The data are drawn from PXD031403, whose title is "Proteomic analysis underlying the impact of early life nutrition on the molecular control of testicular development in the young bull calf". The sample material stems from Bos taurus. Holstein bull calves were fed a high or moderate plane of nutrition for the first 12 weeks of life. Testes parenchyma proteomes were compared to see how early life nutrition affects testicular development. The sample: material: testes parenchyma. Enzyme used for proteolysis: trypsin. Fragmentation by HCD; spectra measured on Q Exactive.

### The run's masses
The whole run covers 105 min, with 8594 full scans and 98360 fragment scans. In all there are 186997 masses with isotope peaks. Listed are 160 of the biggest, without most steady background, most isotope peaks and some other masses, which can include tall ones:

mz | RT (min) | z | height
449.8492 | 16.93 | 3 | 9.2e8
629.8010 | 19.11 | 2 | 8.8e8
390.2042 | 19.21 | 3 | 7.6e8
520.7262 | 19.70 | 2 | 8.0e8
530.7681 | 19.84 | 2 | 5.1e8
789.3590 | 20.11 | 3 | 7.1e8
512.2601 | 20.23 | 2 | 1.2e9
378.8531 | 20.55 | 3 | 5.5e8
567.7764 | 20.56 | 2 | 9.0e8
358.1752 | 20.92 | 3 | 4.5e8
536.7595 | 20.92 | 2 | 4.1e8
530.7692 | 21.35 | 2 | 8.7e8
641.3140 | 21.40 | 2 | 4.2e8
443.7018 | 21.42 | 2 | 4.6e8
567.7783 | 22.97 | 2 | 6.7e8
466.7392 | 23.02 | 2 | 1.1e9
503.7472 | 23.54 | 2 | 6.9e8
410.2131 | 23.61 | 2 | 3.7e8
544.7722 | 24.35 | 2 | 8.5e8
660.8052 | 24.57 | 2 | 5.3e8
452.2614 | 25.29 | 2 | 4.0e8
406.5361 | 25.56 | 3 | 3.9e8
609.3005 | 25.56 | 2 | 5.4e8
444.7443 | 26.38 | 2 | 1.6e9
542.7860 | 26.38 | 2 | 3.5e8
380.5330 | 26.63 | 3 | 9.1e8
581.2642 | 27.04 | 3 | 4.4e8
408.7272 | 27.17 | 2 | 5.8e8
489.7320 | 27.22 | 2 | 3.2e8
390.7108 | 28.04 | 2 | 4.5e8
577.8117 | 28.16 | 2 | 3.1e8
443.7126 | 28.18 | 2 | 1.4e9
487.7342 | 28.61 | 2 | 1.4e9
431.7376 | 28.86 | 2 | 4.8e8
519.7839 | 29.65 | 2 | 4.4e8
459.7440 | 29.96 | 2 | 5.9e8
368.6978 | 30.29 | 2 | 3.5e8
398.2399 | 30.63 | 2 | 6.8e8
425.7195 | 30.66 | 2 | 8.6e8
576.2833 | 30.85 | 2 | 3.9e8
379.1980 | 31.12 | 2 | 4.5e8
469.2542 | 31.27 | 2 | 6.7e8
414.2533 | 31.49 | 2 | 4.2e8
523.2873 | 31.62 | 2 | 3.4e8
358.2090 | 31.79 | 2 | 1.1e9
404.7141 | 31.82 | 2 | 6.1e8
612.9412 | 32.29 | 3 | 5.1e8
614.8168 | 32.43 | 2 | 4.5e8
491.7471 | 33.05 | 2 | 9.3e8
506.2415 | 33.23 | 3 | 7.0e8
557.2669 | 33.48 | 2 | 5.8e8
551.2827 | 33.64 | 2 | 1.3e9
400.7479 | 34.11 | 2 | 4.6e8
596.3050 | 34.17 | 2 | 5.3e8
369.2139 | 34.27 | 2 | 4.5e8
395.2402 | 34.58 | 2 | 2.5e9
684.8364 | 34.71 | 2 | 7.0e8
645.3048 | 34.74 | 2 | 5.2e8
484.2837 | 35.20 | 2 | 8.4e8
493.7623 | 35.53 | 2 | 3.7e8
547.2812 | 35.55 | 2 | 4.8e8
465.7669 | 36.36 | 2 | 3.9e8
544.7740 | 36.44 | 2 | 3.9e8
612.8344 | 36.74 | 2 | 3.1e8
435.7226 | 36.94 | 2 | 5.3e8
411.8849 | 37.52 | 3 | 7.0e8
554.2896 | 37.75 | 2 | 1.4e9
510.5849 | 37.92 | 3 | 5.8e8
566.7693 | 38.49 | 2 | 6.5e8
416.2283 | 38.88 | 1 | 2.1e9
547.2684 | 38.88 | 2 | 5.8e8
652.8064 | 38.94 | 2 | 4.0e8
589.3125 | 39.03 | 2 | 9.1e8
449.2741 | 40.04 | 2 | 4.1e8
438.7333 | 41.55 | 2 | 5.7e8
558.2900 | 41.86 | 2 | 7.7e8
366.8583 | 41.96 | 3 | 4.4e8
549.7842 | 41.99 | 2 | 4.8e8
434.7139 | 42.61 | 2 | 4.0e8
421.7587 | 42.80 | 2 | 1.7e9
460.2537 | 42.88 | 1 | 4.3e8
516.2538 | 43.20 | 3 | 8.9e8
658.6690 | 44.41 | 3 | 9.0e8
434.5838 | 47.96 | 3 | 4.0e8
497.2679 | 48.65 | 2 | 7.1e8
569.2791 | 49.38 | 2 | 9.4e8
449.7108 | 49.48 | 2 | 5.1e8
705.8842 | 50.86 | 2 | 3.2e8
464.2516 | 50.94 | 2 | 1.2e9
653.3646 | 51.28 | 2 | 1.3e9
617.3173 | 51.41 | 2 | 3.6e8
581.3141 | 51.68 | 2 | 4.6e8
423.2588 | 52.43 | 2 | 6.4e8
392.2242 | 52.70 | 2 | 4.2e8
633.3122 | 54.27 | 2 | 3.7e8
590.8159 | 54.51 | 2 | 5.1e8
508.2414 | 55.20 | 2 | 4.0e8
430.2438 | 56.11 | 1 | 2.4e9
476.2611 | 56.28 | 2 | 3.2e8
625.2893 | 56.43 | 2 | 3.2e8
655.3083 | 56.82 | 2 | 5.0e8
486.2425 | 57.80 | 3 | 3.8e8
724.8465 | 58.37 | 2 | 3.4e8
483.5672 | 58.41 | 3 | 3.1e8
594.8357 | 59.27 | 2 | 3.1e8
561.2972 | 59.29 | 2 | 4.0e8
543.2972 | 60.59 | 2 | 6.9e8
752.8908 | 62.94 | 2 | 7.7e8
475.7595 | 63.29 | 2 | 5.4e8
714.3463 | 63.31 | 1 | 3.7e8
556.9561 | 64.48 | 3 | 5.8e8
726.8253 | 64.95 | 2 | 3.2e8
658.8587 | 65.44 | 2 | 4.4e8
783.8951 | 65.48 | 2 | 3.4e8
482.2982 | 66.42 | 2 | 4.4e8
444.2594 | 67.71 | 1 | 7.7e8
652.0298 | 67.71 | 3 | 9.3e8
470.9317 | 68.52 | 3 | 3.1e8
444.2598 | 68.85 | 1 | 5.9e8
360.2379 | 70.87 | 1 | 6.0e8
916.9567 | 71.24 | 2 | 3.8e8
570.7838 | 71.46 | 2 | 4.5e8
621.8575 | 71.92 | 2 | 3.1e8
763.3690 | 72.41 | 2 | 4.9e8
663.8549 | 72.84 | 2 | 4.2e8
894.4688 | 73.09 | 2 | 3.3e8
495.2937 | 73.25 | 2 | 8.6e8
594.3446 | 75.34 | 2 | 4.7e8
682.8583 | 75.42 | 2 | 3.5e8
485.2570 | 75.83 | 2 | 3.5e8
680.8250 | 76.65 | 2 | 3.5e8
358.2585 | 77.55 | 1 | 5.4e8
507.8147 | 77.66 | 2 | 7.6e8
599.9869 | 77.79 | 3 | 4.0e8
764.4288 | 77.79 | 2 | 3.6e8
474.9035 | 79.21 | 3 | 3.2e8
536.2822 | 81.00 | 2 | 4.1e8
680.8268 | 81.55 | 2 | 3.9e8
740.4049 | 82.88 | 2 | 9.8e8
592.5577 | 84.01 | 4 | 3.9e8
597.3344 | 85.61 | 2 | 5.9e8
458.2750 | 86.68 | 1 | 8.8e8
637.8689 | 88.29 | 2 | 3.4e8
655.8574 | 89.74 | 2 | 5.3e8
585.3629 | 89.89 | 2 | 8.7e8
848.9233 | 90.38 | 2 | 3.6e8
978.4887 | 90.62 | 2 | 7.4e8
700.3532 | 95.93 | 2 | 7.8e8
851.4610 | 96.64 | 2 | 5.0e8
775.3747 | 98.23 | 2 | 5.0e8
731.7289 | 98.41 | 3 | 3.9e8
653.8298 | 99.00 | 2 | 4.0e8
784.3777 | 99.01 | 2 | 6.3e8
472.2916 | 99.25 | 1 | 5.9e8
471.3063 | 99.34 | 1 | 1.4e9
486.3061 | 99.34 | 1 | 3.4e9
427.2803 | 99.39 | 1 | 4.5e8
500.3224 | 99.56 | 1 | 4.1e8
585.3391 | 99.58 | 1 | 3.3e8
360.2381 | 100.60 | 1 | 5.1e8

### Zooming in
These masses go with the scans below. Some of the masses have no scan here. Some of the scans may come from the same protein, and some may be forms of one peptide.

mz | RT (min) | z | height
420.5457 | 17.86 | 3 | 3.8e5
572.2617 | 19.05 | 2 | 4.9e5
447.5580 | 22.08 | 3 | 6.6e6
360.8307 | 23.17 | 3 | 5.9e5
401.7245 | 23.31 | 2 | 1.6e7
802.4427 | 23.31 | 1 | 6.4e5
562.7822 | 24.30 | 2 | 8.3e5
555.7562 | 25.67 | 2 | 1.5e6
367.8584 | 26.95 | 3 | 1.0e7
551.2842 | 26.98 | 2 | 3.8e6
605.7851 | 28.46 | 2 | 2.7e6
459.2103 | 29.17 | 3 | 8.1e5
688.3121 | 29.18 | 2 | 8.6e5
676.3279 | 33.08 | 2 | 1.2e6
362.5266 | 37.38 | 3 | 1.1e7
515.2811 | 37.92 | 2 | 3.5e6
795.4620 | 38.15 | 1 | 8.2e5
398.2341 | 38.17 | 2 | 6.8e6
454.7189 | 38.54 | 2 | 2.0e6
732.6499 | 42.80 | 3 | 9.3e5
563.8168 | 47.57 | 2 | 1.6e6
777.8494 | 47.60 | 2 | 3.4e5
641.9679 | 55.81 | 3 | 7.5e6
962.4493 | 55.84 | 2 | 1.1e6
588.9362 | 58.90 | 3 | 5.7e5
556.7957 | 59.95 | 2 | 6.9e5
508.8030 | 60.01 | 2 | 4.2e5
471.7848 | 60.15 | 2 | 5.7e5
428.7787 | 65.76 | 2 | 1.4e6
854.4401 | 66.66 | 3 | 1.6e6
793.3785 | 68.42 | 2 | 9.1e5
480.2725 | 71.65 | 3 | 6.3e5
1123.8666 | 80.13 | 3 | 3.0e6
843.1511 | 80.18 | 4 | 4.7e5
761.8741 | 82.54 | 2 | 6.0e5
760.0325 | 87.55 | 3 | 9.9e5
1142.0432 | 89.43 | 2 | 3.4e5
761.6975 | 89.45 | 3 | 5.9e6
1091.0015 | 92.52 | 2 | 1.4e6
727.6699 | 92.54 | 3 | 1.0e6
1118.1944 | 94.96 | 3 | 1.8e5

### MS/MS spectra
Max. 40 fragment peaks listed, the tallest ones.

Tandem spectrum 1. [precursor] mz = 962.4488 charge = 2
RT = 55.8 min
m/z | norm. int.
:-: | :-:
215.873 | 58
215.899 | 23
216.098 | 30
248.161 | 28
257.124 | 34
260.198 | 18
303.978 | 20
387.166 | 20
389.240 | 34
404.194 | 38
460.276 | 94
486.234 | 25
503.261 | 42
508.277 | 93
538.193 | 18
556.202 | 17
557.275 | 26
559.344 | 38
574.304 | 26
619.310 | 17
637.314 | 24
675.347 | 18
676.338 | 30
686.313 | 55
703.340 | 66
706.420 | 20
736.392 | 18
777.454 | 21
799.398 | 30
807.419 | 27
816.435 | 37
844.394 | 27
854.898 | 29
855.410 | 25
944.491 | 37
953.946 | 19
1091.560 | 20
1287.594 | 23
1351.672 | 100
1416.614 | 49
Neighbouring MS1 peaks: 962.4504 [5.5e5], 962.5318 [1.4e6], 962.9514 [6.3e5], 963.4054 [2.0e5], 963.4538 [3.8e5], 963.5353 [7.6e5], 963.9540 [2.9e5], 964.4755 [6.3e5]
Assignment: SQNGGEPYFHAVEPYTK
Reliability: confident
Other contenders: none
Fragment matches: 216.098 (b2); 248.161 (y2); 387.166 (b4); 508.277 (y4); 556.202 (b6-NH3); 619.310 (y5-H2O); 637.314 (y5); 676.338 (y11 2+); 736.392 (y6); 807.419 (y7); 854.898 (y15 2+); 944.491 (y8); 953.946 (precursor-NH3 2+); 1091.560 (y9); 1287.594 (b12); 1351.672 (y11); 1416.614 (b13)

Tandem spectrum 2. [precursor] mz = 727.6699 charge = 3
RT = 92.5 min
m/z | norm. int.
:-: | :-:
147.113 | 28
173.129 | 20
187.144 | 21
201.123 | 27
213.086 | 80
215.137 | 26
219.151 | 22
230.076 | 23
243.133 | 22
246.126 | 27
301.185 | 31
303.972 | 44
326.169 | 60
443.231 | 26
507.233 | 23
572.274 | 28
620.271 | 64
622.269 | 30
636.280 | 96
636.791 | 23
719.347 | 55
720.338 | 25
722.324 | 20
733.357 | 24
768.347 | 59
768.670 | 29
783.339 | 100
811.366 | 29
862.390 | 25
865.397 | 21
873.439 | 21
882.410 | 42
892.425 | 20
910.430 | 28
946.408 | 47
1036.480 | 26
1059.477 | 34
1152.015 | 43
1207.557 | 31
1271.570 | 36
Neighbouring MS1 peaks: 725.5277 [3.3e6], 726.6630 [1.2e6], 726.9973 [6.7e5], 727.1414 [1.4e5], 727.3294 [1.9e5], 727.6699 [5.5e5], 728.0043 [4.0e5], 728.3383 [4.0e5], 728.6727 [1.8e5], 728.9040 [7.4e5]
Assignment: VFNDYTAVPDLYFENAM(+15.99)R
Reliability: probable
Other contenders: none
Fragment matches: 219.151 (a2); 326.169 (int(PDL)); 507.233 (y4); 572.274 (y5-CH4SO); 636.280 (y5); 719.347 (y6-CH4SO); 722.324 (b6-H2O); 783.339 (y6); 811.366 (b7); 882.410 (y7-CH4SO); 892.425 (b8-H2O); 910.430 (b8); 946.408 (y7); 1059.477 (y8); 1271.570 (y10)

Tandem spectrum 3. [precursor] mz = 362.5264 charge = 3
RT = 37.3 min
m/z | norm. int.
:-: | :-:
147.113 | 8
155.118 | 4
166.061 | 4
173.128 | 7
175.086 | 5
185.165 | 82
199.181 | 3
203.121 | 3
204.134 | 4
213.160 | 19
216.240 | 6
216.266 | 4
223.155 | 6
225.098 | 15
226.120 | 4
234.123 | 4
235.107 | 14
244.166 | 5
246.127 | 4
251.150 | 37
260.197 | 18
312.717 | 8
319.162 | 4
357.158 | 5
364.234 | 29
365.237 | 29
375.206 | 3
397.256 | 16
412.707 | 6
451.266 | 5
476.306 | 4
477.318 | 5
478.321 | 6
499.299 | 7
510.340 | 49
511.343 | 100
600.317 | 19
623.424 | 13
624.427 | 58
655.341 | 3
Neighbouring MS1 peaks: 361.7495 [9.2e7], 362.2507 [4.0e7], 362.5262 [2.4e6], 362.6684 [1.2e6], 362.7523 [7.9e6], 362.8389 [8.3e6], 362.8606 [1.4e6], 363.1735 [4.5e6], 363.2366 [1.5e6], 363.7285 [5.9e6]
Assignment: VMSIEHEIK
Reliability: probable
Other contenders: none
Fragment matches: 147.113 (y1); 203.121 (a2); 260.197 (y2); 655.341 (y5)

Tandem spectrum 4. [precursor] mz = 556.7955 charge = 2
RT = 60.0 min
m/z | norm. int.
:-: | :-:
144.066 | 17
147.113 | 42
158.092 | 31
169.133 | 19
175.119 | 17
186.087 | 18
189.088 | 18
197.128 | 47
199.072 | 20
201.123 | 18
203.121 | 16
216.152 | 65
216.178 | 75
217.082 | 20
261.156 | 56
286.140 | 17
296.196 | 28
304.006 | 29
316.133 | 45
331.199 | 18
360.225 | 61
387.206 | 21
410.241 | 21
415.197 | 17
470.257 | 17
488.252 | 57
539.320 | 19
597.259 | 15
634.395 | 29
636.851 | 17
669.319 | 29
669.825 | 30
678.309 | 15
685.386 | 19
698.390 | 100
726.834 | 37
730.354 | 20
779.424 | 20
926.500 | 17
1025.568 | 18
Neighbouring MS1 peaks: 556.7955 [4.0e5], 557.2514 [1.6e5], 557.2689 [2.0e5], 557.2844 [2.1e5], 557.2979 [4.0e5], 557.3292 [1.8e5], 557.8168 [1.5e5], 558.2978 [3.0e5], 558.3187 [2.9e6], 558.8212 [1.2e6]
Assignment: SPMVPLPM(+15.99)PK
Reliability: confident
Other contenders: none
Fragment matches: 147.113 (y1); 316.133 (b3); 387.206 (a4); 415.197 (b4); 488.252 (y4); 634.395 (y6-CH4SO); 698.390 (y6); 1025.568 (y9)

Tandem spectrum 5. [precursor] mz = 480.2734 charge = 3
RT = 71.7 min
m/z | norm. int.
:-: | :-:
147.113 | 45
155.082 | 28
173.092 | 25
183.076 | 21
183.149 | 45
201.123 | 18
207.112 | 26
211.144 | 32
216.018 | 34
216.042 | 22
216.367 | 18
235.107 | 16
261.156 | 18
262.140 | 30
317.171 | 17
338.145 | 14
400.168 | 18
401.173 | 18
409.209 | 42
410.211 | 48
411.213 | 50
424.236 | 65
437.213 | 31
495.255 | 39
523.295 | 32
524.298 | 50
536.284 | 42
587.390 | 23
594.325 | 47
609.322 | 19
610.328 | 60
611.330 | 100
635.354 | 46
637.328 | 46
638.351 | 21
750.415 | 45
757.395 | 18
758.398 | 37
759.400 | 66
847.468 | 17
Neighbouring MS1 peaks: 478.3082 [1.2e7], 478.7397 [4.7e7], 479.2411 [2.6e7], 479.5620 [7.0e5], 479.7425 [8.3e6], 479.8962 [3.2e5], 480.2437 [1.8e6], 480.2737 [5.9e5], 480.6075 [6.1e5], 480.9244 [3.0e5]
Assignment: AEHVVVPIVSFNK
Reliability: confident
Other contenders: none
Fragment matches: 147.113 (y1); 173.092 (a2); 183.076 (b2-H2O); 261.156 (y2); 338.145 (b3); 437.213 (b4); 495.255 (y4); 536.284 (b5); 594.325 (y5); 635.354 (b6)

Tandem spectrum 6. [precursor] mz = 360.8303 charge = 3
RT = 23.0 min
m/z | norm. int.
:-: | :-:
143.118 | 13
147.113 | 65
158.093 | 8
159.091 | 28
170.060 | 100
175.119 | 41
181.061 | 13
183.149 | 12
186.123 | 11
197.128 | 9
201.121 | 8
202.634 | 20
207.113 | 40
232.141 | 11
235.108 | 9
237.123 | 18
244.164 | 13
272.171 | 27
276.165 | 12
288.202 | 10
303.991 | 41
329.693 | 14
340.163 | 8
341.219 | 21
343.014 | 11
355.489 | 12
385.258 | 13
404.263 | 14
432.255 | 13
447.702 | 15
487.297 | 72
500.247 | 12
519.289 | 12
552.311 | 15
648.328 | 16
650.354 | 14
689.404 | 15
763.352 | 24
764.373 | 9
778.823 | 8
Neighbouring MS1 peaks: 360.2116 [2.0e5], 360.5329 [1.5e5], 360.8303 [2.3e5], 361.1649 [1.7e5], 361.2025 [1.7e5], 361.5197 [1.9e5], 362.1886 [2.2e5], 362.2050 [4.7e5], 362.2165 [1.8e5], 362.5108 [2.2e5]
Assignment: WMDEDTRK
Reliability: confident
Other contenders: none
Fragment matches: 147.113 (y1); 159.091 (immonium W); 202.634 (y3 2+); 404.263 (y3); 447.702 (y7 2+); 519.289 (y4); 648.328 (y5); 763.352 (y6)

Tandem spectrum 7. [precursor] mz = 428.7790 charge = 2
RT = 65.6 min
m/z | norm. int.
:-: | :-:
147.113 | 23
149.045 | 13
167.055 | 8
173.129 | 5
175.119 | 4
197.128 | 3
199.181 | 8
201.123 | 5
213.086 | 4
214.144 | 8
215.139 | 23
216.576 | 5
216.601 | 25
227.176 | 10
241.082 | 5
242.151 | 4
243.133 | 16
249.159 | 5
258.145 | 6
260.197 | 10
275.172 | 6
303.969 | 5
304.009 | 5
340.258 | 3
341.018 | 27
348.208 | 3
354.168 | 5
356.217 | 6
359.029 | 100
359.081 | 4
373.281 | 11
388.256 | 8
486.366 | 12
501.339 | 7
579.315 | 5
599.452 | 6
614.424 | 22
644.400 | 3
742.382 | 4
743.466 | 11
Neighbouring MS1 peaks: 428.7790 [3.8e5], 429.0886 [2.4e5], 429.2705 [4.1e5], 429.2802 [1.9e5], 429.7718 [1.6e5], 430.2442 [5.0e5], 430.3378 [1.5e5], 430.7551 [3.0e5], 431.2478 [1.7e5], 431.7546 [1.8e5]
Assignment: LELLLQK
Reliability: probable
Other contenders: none
Fragment matches: 147.113 (y1); 215.139 (a2); 243.133 (b2); 258.145 (y2-NH3); 275.172 (y2); 340.258 (int(LLL)); 356.217 (b3); 388.256 (y3); 501.339 (y4); 614.424 (y5); 743.466 (y6)

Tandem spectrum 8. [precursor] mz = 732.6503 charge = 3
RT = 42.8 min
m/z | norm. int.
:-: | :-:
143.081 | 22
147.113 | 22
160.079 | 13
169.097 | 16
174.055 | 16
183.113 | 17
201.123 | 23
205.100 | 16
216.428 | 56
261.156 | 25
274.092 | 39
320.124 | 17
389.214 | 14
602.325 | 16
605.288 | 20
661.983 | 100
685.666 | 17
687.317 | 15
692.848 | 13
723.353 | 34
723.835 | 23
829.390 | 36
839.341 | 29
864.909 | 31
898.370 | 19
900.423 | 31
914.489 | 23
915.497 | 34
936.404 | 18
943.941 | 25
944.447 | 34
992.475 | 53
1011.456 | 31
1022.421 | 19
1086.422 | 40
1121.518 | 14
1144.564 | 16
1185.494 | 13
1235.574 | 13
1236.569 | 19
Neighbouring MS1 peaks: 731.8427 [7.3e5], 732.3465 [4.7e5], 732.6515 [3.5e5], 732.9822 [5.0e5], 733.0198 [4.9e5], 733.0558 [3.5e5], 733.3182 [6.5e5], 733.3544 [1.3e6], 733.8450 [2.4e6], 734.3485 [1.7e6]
Assignment: MTVDEHGQLVSC(+57.02)SM(+15.99)DDTVR
Reliability: probable
Other contenders: none
Fragment matches: 205.100 (a2); 605.288 (y5); 839.341 (y7); 898.370 (b8); 1011.456 (b9); 1022.421 (y9-CH4SO); 1086.422 (y9); 1185.494 (y10)

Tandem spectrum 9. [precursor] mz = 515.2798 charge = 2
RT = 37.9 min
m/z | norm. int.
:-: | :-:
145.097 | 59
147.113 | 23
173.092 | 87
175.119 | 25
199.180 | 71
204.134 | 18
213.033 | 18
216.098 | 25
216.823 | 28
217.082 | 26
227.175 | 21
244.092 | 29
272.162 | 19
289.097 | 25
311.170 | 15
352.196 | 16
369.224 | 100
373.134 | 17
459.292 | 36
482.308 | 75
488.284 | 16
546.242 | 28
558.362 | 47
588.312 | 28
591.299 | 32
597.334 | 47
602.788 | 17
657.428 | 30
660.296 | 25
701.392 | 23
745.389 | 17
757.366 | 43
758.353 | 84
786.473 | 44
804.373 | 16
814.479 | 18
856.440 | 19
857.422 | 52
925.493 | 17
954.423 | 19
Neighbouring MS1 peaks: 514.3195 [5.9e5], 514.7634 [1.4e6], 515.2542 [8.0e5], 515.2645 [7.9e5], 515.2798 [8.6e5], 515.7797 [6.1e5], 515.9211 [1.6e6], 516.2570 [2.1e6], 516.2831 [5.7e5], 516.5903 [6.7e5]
Assignment: NEEVVGLAAK
Reliability: probable
Other contenders: none
Fragment matches: 147.113 (y1); 216.098 (a2); 244.092 (b2); 272.162 (y3-NH3); 373.134 (b3); 459.292 (y5); 558.362 (y6); 657.428 (y7); 786.473 (y8)
Probable co-eluting peptide: TAVC(+57.02)DIPPR (2+), giving 173.092 (b2); 175.119 (y1); 369.224 (y3); 482.308 (y4); 597.334 (y5); 757.366 (y6)

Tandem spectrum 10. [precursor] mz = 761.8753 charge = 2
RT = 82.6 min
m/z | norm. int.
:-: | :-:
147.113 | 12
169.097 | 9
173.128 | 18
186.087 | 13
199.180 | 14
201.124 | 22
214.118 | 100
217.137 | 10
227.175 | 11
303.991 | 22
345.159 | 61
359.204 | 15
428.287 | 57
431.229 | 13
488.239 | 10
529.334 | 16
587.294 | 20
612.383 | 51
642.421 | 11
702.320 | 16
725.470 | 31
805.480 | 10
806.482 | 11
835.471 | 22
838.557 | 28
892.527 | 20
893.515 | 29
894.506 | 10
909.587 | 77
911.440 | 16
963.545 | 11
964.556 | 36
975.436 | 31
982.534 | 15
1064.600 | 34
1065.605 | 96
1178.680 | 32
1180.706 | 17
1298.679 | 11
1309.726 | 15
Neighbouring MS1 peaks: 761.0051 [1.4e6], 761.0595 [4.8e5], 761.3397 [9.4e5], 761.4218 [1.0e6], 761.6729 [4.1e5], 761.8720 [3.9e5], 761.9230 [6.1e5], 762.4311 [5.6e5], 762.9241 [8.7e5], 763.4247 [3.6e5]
Assignment: SIFTVC(+57.02)LDAPM(+15.99)PR
Reliability: probable
Other contenders: none
Fragment matches: 173.128 (a2); 201.124 (b2); 431.229 (b4-H2O); 587.294 (y5); 702.320 (y6); 911.440 (y8-CH4SO); 975.436 (y8)
Probable co-eluting peptide: VNMITASYITPALK (2+), giving 147.113 (y1); 214.118 (b2); 345.159 (b3); 428.287 (y4); 529.334 (y5); 642.421 (y6); 805.480 (y7); 963.545 (y9); 1064.600 (y10)

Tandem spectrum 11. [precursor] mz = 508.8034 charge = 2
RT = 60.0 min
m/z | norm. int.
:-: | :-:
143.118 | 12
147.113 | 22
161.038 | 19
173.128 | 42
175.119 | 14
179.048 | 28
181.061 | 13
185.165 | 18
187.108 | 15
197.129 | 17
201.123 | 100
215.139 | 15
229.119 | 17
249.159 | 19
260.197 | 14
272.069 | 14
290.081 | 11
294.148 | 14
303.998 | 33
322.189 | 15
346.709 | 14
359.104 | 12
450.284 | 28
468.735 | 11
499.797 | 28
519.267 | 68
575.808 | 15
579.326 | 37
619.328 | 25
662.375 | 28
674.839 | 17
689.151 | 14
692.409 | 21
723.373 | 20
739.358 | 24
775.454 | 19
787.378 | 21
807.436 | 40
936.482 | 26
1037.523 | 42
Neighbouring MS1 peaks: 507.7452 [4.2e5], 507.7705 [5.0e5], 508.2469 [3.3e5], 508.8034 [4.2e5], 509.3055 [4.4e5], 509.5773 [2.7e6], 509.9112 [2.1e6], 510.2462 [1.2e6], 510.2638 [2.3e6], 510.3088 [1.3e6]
Assignment: QLLSESVLK
Reliability: probable
Other contenders: none
Fragment matches: 147.113 (y1); 215.139 (y4-NH3 2+); 260.197 (y2); 499.797 (precursor-H2O 2+); 662.375 (y6); 775.454 (y7)

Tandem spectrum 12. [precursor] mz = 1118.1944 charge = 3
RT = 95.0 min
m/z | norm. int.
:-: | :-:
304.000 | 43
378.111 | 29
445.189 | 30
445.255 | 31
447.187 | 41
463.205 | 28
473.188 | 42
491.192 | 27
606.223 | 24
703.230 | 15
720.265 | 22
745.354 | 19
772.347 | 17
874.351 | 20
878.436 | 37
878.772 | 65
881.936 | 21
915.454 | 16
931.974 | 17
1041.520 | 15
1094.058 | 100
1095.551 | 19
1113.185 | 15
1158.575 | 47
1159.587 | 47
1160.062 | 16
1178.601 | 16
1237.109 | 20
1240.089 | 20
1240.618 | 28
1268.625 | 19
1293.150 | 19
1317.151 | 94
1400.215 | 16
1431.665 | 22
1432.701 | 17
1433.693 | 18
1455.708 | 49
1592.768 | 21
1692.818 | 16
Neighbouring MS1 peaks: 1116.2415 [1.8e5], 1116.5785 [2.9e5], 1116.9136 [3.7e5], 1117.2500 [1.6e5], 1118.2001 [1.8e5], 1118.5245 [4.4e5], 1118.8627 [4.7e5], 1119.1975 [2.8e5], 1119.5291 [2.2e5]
Assignment: C(+39.99)FSIDNPGYEPEVVAVHPGGETVAVGGADGNVR
Reliability: possible
Other contenders: none
Fragment matches: 378.111 (b3); 445.255 (y4); 447.187 (int(PGYE)); 473.188 (b4-H2O); 491.192 (b4); 606.223 (b5); 703.230 (b6-NH3); 720.265 (b6); 745.354 (y8); 874.351 (b8); 881.936 (y19 2+); 915.454 (y10); 1094.058 (y23 2+); 1158.575 (y24 2+); 1268.625 (y26 2+); 1317.151 (y27 2+); 1431.665 (y29 2+); 1455.708 (y16); 1592.768 (y17)

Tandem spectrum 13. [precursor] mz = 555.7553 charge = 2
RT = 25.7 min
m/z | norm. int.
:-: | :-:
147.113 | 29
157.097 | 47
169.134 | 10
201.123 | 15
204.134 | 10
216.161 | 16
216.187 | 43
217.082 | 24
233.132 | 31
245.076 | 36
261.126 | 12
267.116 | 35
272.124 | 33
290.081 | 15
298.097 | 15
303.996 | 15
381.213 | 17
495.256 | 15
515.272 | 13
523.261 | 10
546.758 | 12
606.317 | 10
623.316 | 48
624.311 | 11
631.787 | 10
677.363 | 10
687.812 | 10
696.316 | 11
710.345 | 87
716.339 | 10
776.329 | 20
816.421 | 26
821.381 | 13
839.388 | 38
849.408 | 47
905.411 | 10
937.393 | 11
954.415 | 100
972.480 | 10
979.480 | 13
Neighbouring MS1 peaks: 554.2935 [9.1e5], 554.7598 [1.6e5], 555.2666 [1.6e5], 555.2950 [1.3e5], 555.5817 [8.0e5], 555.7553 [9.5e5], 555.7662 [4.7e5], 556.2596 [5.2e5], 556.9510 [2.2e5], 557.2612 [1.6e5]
Assignment: GVDESGANSFK
Reliability: confident
Other contenders: none
Fragment matches: 147.113 (y1); 157.097 (b2); 217.082 (int(ES)); 245.076 (int(DE)); 272.124 (b3); 381.213 (y3); 495.256 (y4); 623.316 (y6); 710.345 (y7); 821.381 (y8-H2O); 839.388 (y8); 937.393 (y9-NH3); 954.415 (y9)

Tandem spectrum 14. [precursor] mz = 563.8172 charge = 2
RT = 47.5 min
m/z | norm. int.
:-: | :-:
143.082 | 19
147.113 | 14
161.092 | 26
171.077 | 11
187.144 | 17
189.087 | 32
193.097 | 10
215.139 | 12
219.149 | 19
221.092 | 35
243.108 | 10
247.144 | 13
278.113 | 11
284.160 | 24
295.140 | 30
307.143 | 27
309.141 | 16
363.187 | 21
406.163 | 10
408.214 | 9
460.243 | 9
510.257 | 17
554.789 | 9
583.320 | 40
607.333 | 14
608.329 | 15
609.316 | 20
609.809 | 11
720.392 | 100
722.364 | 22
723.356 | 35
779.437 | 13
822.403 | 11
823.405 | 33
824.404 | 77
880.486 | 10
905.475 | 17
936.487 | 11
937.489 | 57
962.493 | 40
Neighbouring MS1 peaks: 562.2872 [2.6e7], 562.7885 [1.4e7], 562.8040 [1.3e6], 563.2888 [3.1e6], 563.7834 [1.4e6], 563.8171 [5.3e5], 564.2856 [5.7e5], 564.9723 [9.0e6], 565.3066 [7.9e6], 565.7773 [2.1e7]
Assignment: FVTPVPGPQGK
Reliability: probable
Other contenders: none
Fragment matches: 147.113 (y1); 219.149 (a2); 247.144 (b2); 583.320 (y6); 779.437 (y8); 880.486 (y9)
Probable co-eluting peptide: YGGQPLFSEK (2+), giving 221.092 (b2); 278.113 (b3); 363.187 (y3); 510.257 (y4); 720.392 (y6); 905.475 (y8); 962.493 (y9)

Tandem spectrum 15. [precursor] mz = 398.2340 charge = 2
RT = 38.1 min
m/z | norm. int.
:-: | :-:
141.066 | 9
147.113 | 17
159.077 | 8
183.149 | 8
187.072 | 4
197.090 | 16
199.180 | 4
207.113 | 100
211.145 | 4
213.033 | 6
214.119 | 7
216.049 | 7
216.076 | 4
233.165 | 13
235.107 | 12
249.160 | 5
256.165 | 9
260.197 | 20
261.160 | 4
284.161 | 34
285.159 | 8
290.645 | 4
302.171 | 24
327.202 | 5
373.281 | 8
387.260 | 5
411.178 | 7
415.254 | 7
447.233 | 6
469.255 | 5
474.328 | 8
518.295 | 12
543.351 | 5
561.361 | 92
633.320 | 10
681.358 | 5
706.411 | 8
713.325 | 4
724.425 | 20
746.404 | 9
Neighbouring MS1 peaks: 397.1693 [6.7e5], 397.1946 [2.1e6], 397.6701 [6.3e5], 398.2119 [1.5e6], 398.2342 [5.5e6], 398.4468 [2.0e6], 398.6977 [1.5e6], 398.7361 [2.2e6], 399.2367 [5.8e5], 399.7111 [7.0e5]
Assignment: AYSTLIK
Reliability: confident
Other contenders: none
Fragment matches: 147.113 (y1); 207.113 (a2); 235.107 (b2); 260.197 (y2); 284.161 (int(STL-H2O)); 302.171 (int(STL)); 373.281 (y3); 415.254 (int(STLI)); 474.328 (y4); 543.351 (y5-H2O); 561.361 (y5); 706.411 (y6-H2O); 724.425 (y6)

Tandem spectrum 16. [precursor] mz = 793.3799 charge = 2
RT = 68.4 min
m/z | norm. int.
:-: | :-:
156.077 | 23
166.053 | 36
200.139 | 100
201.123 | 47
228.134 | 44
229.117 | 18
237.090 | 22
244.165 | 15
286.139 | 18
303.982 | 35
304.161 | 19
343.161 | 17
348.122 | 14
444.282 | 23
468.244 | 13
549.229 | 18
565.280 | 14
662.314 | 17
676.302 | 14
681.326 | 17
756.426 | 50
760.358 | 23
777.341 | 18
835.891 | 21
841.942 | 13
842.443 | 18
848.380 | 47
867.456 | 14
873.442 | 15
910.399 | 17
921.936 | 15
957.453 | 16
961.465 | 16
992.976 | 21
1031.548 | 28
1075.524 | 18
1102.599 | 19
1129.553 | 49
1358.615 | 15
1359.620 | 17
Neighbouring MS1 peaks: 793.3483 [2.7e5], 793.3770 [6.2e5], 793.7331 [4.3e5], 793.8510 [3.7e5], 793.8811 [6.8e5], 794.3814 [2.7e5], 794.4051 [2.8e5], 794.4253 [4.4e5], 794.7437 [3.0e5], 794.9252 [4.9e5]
Assignment: NIDNPAIADIYTEH
Reliability: confident
Other contenders: none
Fragment matches: 156.077 (y1); 200.139 (a2); 228.134 (b2); 343.161 (b3); 468.244 (int(PAIAD)); 549.229 (y4); 565.280 (y10 2+); 662.314 (y5); 777.341 (y6); 848.380 (y7); 961.465 (y8); 1129.553 (y10); 1358.615 (y12); 1359.620 (y12 isotope)

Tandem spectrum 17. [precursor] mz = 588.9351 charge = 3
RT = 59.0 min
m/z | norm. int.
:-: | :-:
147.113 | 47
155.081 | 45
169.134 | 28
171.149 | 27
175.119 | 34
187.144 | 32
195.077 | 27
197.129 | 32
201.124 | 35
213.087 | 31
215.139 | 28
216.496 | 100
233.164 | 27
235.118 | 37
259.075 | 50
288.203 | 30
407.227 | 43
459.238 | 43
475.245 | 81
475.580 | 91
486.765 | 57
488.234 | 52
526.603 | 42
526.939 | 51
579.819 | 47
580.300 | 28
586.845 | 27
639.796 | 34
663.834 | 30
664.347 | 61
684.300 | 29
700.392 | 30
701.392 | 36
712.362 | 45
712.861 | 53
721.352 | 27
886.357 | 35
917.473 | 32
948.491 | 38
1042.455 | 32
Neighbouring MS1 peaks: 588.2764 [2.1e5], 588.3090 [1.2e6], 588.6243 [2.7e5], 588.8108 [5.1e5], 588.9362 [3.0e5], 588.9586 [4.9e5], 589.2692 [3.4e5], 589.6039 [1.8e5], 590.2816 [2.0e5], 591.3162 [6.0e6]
Assignment: EM(+15.99)LPHVGVSDFC(+57.02)ETK
Reliability: probable
Other contenders: none
Fragment matches: 147.113 (y1); 213.087 (b2-CH4SO); 259.075 (b2-H2O); 639.796 (y11 2+); 684.300 (y5); 886.357 (y7); 1042.455 (y9)

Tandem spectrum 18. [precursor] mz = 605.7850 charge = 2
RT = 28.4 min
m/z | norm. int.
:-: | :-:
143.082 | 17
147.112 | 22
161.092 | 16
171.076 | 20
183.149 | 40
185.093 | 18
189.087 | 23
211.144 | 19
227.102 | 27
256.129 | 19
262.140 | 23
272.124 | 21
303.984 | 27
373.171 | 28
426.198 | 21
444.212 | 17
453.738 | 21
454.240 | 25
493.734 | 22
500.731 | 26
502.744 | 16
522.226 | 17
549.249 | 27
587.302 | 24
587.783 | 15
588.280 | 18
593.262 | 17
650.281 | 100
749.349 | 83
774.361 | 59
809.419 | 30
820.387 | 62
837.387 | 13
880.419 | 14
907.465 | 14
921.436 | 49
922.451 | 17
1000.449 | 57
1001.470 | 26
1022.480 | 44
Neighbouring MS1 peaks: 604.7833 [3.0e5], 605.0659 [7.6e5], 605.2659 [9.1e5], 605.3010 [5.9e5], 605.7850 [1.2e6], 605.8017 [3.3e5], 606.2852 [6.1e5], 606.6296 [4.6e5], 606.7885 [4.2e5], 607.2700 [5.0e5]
Assignment: STTTAVGAMEDK
Reliability: confident
Other contenders: none
Fragment matches: 147.112 (y1); 161.092 (a2); 171.076 (b2-H2O); 189.087 (b2); 262.140 (y2); 272.124 (b3-H2O); 373.171 (b4-H2O); 444.212 (b5-H2O); 502.744 (y10-H2O 2+); 522.226 (y4); 593.262 (y5); 650.281 (y6); 749.349 (y7); 820.387 (b9); 921.436 (y9); 1022.480 (y10)

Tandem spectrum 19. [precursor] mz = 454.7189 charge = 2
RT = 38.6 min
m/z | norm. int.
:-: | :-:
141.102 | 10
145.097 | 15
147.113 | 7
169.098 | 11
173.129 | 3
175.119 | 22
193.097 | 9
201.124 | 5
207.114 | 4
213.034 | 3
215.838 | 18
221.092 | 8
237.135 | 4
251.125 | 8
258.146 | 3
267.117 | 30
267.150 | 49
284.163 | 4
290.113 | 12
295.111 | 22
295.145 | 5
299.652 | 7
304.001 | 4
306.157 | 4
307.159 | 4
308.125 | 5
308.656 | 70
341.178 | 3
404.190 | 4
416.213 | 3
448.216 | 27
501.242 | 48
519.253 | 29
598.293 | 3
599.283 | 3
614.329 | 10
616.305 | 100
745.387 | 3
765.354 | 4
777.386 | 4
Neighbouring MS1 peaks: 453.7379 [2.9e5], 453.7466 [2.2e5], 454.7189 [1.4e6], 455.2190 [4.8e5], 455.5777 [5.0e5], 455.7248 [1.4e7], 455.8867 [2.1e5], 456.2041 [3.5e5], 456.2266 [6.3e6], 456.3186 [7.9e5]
Assignment: MYIPGGDR
Reliability: confident
Other contenders: none
Fragment matches: 175.119 (y1); 251.125 (y5 2+); 267.117 (a2); 295.111 (b2); 404.190 (y4); 501.242 (y5); 614.329 (y6); 777.386 (y7)

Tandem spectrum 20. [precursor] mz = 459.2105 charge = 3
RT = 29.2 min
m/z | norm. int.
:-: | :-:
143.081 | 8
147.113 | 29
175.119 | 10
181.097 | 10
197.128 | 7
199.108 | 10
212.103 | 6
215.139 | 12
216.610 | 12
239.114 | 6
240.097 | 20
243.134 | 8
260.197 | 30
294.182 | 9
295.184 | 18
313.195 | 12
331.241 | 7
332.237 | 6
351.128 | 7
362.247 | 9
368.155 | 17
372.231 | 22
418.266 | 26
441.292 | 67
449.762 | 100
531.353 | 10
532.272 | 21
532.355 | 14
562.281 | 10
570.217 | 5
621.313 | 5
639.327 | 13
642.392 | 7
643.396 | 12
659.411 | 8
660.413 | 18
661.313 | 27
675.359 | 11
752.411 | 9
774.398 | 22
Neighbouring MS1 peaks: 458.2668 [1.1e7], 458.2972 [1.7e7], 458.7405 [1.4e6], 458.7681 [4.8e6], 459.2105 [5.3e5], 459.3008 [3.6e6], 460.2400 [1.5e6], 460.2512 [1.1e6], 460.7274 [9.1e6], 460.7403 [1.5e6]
Assignment: HTDTDVLEAC(+57.02)SK
Reliability: probable
Other contenders: none
Fragment matches: 147.113 (y1); 239.114 (b2); 570.217 (b5)

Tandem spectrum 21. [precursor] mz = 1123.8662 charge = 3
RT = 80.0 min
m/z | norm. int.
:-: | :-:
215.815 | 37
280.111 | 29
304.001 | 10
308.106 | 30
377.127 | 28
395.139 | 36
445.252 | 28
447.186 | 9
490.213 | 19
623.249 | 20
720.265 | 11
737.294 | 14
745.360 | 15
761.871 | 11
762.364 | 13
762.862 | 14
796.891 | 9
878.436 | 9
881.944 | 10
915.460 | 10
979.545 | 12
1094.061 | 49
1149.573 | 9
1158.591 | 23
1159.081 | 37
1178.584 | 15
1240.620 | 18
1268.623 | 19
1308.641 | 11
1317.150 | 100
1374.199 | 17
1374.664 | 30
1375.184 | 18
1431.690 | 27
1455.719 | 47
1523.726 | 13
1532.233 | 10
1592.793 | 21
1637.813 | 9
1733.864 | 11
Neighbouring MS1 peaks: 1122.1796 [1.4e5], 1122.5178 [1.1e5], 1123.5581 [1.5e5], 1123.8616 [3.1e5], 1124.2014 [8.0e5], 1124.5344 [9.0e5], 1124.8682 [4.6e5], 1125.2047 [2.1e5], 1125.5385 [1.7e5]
Assignment: C(+57.02)FSIDNPGYEPEVVAVHPGGETVAVGGADGNVR
Reliability: probable
Other contenders: none
Fragment matches: 280.111 (a2); 308.106 (b2); 377.127 (b3-H2O); 395.139 (b3); 445.252 (y4); 447.186 (int(PGYE)); 490.213 (b4-H2O); 623.249 (b5); 720.265 (b6-NH3); 737.294 (b6); 745.360 (y8); 796.891 (y17 2+); 881.944 (y19 2+); 915.460 (y10); 1094.061 (y23 2+); 1149.573 (y24-H2O 2+); 1158.591 (y24 2+); 1268.623 (y26 2+); 1308.641 (y27-NH3 2+); 1317.150 (y27 2+); 1431.690 (y29 2+); 1455.719 (y16); 1592.793 (y17)

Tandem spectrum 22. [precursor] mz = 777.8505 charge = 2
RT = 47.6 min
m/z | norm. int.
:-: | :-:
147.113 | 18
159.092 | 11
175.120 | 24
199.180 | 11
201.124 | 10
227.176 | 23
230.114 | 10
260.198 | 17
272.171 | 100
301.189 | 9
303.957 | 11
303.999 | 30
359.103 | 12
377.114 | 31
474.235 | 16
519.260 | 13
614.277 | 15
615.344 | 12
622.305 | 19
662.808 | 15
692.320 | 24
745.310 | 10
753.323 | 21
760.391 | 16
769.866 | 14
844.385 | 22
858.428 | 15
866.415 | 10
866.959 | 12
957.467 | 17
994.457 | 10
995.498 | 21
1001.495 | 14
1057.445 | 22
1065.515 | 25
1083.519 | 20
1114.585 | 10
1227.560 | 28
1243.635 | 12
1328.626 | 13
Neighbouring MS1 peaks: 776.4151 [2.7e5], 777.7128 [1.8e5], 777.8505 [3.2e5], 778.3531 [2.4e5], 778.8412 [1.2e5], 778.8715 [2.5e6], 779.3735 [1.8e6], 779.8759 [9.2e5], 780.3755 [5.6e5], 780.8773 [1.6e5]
Assignment: C(+57.02)SEIAQLTEGM(+15.99)SGR
Reliability: probable
Other contenders: none
Fragment matches: 175.120 (y1); 359.103 (b3-H2O); 377.114 (b3); 753.323 (y7); 866.415 (y8); 994.457 (y9); 1065.515 (y10); 1114.585 (y11-CH4SO); 1243.635 (y12-CH4SO)

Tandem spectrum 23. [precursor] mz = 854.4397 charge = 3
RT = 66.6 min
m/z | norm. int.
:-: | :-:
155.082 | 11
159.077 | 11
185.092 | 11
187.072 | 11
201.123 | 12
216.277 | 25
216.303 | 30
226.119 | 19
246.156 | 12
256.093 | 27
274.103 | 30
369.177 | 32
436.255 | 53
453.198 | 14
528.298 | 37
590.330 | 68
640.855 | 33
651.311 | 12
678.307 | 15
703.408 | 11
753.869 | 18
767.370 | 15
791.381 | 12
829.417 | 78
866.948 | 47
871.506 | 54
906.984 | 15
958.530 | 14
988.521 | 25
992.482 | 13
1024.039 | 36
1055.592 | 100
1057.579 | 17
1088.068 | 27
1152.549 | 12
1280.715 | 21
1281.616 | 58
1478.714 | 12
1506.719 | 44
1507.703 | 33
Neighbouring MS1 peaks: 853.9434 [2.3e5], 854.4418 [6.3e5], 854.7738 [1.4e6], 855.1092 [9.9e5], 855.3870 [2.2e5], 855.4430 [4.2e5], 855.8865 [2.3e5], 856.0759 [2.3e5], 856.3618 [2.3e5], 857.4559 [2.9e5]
Assignment: DASLQASRPPEEPGAPSPALPAQFK
Reliability: confident
Other contenders: none
Fragment matches: 155.082 (int(PG)); 159.077 (a2); 185.092 (int(PS)); 187.072 (b2); 201.123 (int(SL)); 226.119 (int(PGA)); 256.093 (b3-H2O); 274.103 (b3); 369.177 (b4-H2O); 436.255 (y8 2+); 453.198 (int(PPEE)); 528.298 (y10 2+); 590.330 (y5); 640.855 (y13 2+); 703.408 (y6); 753.869 (b15 2+); 829.417 (b8); 866.948 (y17 2+); 871.506 (y8); 958.530 (y9); 988.521 (y19 2+); 1024.039 (y20 2+); 1055.592 (y10); 1088.068 (y21 2+); 1152.549 (b11); 1280.715 (y13); 1281.616 (b12); 1506.719 (b15)

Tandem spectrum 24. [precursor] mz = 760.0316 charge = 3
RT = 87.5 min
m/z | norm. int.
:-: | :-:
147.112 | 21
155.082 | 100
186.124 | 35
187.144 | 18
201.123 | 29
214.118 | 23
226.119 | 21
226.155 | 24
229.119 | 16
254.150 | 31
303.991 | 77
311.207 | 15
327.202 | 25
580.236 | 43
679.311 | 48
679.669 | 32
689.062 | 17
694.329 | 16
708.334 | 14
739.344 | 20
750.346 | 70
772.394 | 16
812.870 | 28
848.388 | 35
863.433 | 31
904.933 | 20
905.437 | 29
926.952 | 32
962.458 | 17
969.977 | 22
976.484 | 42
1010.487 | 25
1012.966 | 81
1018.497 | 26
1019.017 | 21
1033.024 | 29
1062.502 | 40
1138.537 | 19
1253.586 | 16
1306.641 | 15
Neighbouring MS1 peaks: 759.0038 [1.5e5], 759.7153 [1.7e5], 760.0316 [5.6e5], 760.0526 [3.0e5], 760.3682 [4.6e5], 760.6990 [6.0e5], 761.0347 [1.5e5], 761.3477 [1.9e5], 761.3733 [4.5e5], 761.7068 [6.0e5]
Assignment: GPVTDLAFSHDGAFLAVC(+57.02)DASK
Reliability: confident
Other contenders: none
Fragment matches: 147.112 (y1); 155.082 (b2); 201.123 (int(VT)); 226.155 (a3); 229.119 (int(DL)); 254.150 (b3); 580.236 (y5); 679.311 (y6); 708.334 (b14 2+); 739.344 (y14 2+); 750.346 (y7); 812.870 (y15 2+); 848.388 (y16 2+); 863.433 (y8); 904.933 (y17 2+); 905.437 (y17 2+ isotope); 962.458 (y18 2+); 1010.487 (y9); 1012.966 (y19 2+); 1062.502 (y20 2+); 1138.537 (y11); 1253.586 (y12)

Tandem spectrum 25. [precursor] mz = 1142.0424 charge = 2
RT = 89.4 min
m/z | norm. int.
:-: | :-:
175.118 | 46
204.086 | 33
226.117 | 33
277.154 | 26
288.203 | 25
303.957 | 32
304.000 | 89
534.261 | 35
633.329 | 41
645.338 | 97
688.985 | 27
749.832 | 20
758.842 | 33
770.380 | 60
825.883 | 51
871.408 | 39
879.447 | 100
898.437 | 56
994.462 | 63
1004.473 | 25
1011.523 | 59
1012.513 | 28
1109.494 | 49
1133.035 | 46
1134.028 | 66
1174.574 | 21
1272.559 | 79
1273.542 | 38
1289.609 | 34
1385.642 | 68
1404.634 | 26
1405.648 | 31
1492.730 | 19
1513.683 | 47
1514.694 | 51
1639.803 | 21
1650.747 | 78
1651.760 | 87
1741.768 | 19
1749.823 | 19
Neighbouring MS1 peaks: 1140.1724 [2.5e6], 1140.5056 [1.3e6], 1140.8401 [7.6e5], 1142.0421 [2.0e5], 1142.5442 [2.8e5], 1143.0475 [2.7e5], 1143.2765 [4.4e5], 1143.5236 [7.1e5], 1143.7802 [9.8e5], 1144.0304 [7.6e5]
Assignment: YLEQVHQLYDDSFPMEIR
Reliability: confident
Other contenders: none
Fragment matches: 175.118 (y1); 277.154 (b2); 288.203 (y2); 534.261 (b4); 633.329 (b5); 645.338 (y5); 770.380 (b6); 825.883 (y13 2+); 879.447 (y7); 898.437 (b7); 994.462 (y8); 1011.523 (b8); 1109.494 (y9); 1133.035 (precursor-H2O 2+); 1174.574 (b9); 1272.559 (y10); 1289.609 (b10); 1385.642 (y11); 1404.634 (b11); 1405.648 (b11 isotope); 1513.683 (y12); 1514.694 (y12 isotope); 1650.747 (y13); 1651.760 (y13 isotope); 1749.823 (y14)

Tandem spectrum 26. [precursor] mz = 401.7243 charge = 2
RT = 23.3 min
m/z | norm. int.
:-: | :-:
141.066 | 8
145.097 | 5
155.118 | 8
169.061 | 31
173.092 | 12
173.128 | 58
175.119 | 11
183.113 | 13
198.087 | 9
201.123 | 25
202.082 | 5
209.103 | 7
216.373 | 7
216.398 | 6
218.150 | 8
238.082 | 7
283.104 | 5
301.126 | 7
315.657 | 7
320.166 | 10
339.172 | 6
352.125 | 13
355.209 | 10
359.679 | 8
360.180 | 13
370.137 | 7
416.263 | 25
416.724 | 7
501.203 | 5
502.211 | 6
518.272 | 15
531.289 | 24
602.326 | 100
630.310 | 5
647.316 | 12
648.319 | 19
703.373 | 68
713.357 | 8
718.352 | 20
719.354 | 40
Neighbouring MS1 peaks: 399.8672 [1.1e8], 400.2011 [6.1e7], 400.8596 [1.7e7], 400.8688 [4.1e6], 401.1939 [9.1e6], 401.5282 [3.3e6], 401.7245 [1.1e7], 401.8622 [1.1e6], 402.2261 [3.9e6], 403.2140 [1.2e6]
Assignment: VTADQLR
Reliability: confident
Other contenders: none
Fragment matches: 145.097 (int(TA-CO)); 173.092 (int(TA)); 173.128 (a2); 175.119 (y1); 183.113 (b2-H2O); 201.123 (b2); 416.263 (y3); 531.289 (y4); 602.326 (y5); 703.373 (y6)

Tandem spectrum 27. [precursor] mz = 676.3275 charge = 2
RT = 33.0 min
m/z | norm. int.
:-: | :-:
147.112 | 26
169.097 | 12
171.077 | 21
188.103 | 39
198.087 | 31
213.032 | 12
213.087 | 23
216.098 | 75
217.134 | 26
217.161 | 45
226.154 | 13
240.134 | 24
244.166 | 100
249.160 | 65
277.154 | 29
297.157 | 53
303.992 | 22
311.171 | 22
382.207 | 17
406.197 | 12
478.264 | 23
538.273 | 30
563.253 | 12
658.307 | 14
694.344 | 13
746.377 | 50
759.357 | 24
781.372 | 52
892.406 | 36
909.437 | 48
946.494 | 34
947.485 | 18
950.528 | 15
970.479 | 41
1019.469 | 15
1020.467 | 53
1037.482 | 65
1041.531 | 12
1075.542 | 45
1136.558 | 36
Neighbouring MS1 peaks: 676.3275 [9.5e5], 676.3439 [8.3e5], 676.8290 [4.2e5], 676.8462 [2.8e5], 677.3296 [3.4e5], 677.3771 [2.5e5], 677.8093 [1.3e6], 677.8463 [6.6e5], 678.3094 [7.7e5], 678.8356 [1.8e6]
Assignment: NTVQQSTDSFPK
Reliability: confident
Other contenders: none
Fragment matches: 147.112 (y1); 188.103 (a2); 198.087 (b2-H2O); 216.098 (b2); 226.154 (y2-H2O); 244.166 (y2); 297.157 (b3-H2O); 478.264 (y4); 658.307 (b6); 694.344 (y6); 759.357 (b7); 781.372 (y7); 892.406 (y8-NH3); 909.437 (y8); 1019.469 (y9-H2O); 1020.467 (y9-NH3); 1037.482 (y9); 1136.558 (y10)
Probable co-eluting peptide: YLESLGEEQRK (2+), giving 277.154 (b2); 406.197 (b3); 746.377 (y6); 946.494 (y8); 1075.542 (y9)

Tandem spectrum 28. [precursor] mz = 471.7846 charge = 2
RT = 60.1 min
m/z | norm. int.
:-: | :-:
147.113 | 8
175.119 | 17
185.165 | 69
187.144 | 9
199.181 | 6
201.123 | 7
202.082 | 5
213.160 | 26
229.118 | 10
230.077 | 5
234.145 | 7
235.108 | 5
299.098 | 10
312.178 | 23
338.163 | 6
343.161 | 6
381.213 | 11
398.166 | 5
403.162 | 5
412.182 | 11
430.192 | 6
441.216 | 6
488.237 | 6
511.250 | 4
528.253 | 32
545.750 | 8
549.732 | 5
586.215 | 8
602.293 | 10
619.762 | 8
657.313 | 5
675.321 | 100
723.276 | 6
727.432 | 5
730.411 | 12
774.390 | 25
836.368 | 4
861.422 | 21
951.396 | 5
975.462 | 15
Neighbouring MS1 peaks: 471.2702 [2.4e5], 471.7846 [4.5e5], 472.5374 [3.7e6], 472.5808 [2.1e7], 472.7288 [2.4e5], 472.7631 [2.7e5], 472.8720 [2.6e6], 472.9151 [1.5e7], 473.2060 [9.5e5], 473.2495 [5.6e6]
Assignment: no confident match
Some peaks fit a peptide that may have been co-isolated: IVLDNSVFSEHR (3+), giving 175.119 (y1); 213.160 (b2); 312.178 (y2); 528.253 (y4); 675.321 (y5); 774.390 (y6); 861.422 (y7); 975.462 (y8)

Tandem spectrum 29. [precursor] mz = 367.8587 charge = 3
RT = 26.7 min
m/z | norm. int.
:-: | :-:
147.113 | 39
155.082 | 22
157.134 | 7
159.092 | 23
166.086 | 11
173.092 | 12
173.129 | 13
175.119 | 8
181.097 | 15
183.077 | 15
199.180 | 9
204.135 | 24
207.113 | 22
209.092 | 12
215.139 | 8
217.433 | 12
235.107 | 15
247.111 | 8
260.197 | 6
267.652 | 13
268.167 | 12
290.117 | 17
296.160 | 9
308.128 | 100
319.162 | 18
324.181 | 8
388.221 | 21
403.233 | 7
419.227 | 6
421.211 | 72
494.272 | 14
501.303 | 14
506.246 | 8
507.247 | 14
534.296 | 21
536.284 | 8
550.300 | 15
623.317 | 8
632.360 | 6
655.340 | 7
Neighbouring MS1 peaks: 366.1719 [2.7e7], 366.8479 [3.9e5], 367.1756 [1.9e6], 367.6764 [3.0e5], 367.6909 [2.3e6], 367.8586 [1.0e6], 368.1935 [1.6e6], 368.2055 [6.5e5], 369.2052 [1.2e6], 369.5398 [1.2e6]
Relative to scan 3, this peptide measures about 16.00 Da heavier. Recurring here: scan 3's y1, y2 and y5.
Assignment: VM(+15.99)SIEHEIK
Reliability: probable
Other contenders: none
Fragment matches: 147.113 (y1); 247.111 (b2); 260.197 (y2); 419.227 (y7-H2O 2+); 655.340 (y5)

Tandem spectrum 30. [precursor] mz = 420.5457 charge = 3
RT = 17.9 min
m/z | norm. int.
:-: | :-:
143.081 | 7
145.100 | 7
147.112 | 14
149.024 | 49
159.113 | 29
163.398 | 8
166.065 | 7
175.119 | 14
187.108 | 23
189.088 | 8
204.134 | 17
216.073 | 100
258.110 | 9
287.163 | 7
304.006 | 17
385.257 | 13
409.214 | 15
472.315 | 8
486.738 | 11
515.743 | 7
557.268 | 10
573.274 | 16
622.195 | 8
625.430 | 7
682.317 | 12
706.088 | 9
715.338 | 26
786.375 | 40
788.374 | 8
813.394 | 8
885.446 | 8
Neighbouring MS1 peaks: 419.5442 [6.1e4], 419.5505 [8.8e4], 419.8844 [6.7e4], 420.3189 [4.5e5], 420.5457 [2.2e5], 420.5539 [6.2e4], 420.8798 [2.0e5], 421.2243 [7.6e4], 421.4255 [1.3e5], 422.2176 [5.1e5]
Assignment: VSTSVASAHTDGK
Reliability: confident
Other contenders: none
Fragment matches: 147.112 (y1); 159.113 (a2); 187.108 (b2); 204.134 (y2); 486.738 (y10 2+); 557.268 (y5); 715.338 (y7); 786.375 (y8); 885.446 (y9)

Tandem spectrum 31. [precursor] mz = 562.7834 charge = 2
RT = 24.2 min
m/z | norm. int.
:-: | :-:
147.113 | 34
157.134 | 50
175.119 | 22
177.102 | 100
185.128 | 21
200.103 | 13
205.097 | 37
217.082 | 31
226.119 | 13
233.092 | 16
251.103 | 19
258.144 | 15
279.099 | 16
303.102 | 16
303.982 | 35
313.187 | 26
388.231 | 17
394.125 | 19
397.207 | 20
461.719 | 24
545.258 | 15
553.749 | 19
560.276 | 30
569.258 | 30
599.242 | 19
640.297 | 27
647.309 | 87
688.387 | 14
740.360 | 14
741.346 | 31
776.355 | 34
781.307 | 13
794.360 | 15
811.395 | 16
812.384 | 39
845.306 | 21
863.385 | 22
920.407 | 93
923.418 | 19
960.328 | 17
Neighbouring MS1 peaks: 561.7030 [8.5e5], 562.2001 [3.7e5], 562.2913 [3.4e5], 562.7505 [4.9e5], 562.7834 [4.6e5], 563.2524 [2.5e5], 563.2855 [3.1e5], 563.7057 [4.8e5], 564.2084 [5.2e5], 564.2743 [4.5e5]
Assignment: ALQATAGN(+0.98)SYK
Reliability: confident
Other contenders: none
Fragment matches: 147.113 (y1); 157.134 (a2); 185.128 (b2); 313.187 (b3); 397.207 (y3); 461.719 (y9-H2O 2+); 569.258 (y5); 640.297 (y6); 741.346 (y7); 794.360 (y8-H2O); 812.384 (y8); 923.418 (y9-NH3)

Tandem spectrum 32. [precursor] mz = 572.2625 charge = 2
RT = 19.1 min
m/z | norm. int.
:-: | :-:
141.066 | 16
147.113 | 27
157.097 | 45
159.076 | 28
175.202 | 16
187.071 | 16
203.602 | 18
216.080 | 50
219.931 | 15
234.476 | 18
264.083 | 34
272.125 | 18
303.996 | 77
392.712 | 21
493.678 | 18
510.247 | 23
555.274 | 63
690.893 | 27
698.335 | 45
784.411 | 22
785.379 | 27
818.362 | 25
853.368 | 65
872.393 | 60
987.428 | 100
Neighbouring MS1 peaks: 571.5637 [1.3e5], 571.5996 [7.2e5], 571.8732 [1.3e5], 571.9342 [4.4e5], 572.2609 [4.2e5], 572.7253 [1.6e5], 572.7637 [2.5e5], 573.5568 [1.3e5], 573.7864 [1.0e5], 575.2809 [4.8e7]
Assignment: GVDSSGETTYK
Reliability: confident
Other contenders: none
Fragment matches: 147.113 (y1); 157.097 (b2); 272.125 (b3); 698.335 (y6); 872.393 (y8); 987.428 (y9)

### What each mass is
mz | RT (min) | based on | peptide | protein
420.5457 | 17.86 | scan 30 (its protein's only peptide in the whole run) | VSTSVASAHTDGK | CENPL (rests on one peptide)
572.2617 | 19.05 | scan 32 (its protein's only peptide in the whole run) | GVDSSGETTYK | PIP5K1A (rests on one peptide)
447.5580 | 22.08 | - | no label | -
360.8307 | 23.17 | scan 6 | WMDEDTRK | ECE1
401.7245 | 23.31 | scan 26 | VTADQLR | ECE1
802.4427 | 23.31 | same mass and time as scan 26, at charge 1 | VTADQLR | ECE1
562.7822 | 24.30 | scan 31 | ALQATAGN(+0.98)SYK | LAMP1
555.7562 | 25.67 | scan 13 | GVDESGANSFK | HSPA14
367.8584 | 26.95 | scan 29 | VM(+15.99)SIEHEIK | STAT1
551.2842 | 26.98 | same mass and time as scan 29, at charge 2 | VM(+15.99)SIEHEIK | STAT1
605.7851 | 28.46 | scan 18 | STTTAVGAMEDK | TES
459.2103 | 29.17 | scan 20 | HTDTDVLEAC(+57.02)SK | STAG2
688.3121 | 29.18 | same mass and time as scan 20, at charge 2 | HTDTDVLEAC(+57.02)SK | STAG2
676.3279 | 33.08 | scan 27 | NTVQQSTDSFPK | ESF1
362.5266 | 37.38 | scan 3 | VMSIEHEIK | STAT1
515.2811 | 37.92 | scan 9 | NEEVVGLAAK | HSPA14
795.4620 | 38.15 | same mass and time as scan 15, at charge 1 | AYSTLIK | CRAT
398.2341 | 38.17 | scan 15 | AYSTLIK | CRAT
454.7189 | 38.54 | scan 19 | MYIPGGDR | TES
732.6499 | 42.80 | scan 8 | MTVDEHGQLVSC(+57.02)SM(+15.99)DDTVR | WDR1
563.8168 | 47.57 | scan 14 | FVTPVPGPQGK | ZNF609
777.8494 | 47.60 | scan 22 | C(+57.02)SEIAQLTEGM(+15.99)SGR | ATAD3
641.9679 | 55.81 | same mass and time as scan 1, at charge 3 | SQNGGEPYFHAVEPYTK | STAT1
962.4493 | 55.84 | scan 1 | SQNGGEPYFHAVEPYTK | STAT1
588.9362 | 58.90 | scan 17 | EM(+15.99)LPHVGVSDFC(+57.02)ETK | POLR2B
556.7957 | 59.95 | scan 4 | SPMVPLPM(+15.99)PK | CRAT
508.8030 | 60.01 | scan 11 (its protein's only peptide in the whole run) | QLLSESVLK | TEFM (rests on one peptide)
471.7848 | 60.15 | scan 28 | no label | -
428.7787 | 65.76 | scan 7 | LELLLQK | STAG2
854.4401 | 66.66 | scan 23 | DASLQASRPPEEPGAPSPALPAQFK | NELFA
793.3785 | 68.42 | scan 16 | NIDNPAIADIYTEH | WDR1
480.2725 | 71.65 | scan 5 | AEHVVVPIVSFNK | MORC3
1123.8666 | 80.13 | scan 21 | C(+57.02)FSIDNPGYEPEVVAVHPGGETVAVGGADGNVR | WDR1
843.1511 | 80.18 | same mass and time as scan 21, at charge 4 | C(+57.02)FSIDNPGYEPEVVAVHPGGETVAVGGADGNVR | WDR1
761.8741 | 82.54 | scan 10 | SIFTVC(+57.02)LDAPM(+15.99)PR | CRAT
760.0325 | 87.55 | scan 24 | GPVTDLAFSHDGAFLAVC(+57.02)DASK | WDR1
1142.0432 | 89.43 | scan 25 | YLEQVHQLYDDSFPMEIR | STAT1
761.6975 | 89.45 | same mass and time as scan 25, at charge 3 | YLEQVHQLYDDSFPMEIR | STAT1
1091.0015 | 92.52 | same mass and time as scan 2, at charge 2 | VFNDYTAVPDLYFENAM(+15.99)R | ECE1
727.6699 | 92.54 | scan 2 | VFNDYTAVPDLYFENAM(+15.99)R | ECE1
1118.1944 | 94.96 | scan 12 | C(+39.99)FSIDNPGYEPEVVAVHPGGETVAVGGADGNVR (only a guess) | WDR1, if the peptide is right

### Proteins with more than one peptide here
- Scans 1, 3, 25 and 29: 3 peptides of Signal transducer and activator of transcription (STAT1, A0A3Q1ME65). These scans cover residues 82-99, 221-229 and 688-704 of its 817 residues.
- Scans 2, 6 and 26: 3 peptides of Endothelin-converting enzyme 1 (ECE1, P42891). These scans cover residues 468-475, 503-520 and 528-534 of its 754 residues.
- Scans 4, 10 and 15: 3 peptides of Carnitine O-acetyltransferase (CRAT, Q08DN5). These scans cover residues 262-268, 282-294 and 370-379 of its 626 residues.
- Scans 7 and 20: 2 peptides of Cohesin subunit SA (STAG2, G3X6R3). These scans cover residues 264-270 and 623-634 of its 1268 residues.
- Scans 8, 16, 21 and 24: 4 peptides of WD repeat-containing protein 1 (WDR1, Q2KJH4). These scans cover residues 44-57, 371-389, 438-470 and 490-511 of its 606 residues. Scan 12 may belong here too.
- Scans 9 and 13: 2 peptides of Heat shock 70 kDa protein 14 (HSPA14, Q2YDD0). These scans cover residues 44-53 and 403-413 of its 509 residues.
- Scans 18 and 19: 2 peptides of Testin (TES, Q2YDE9). These scans cover residues 206-225 of its 421 residues.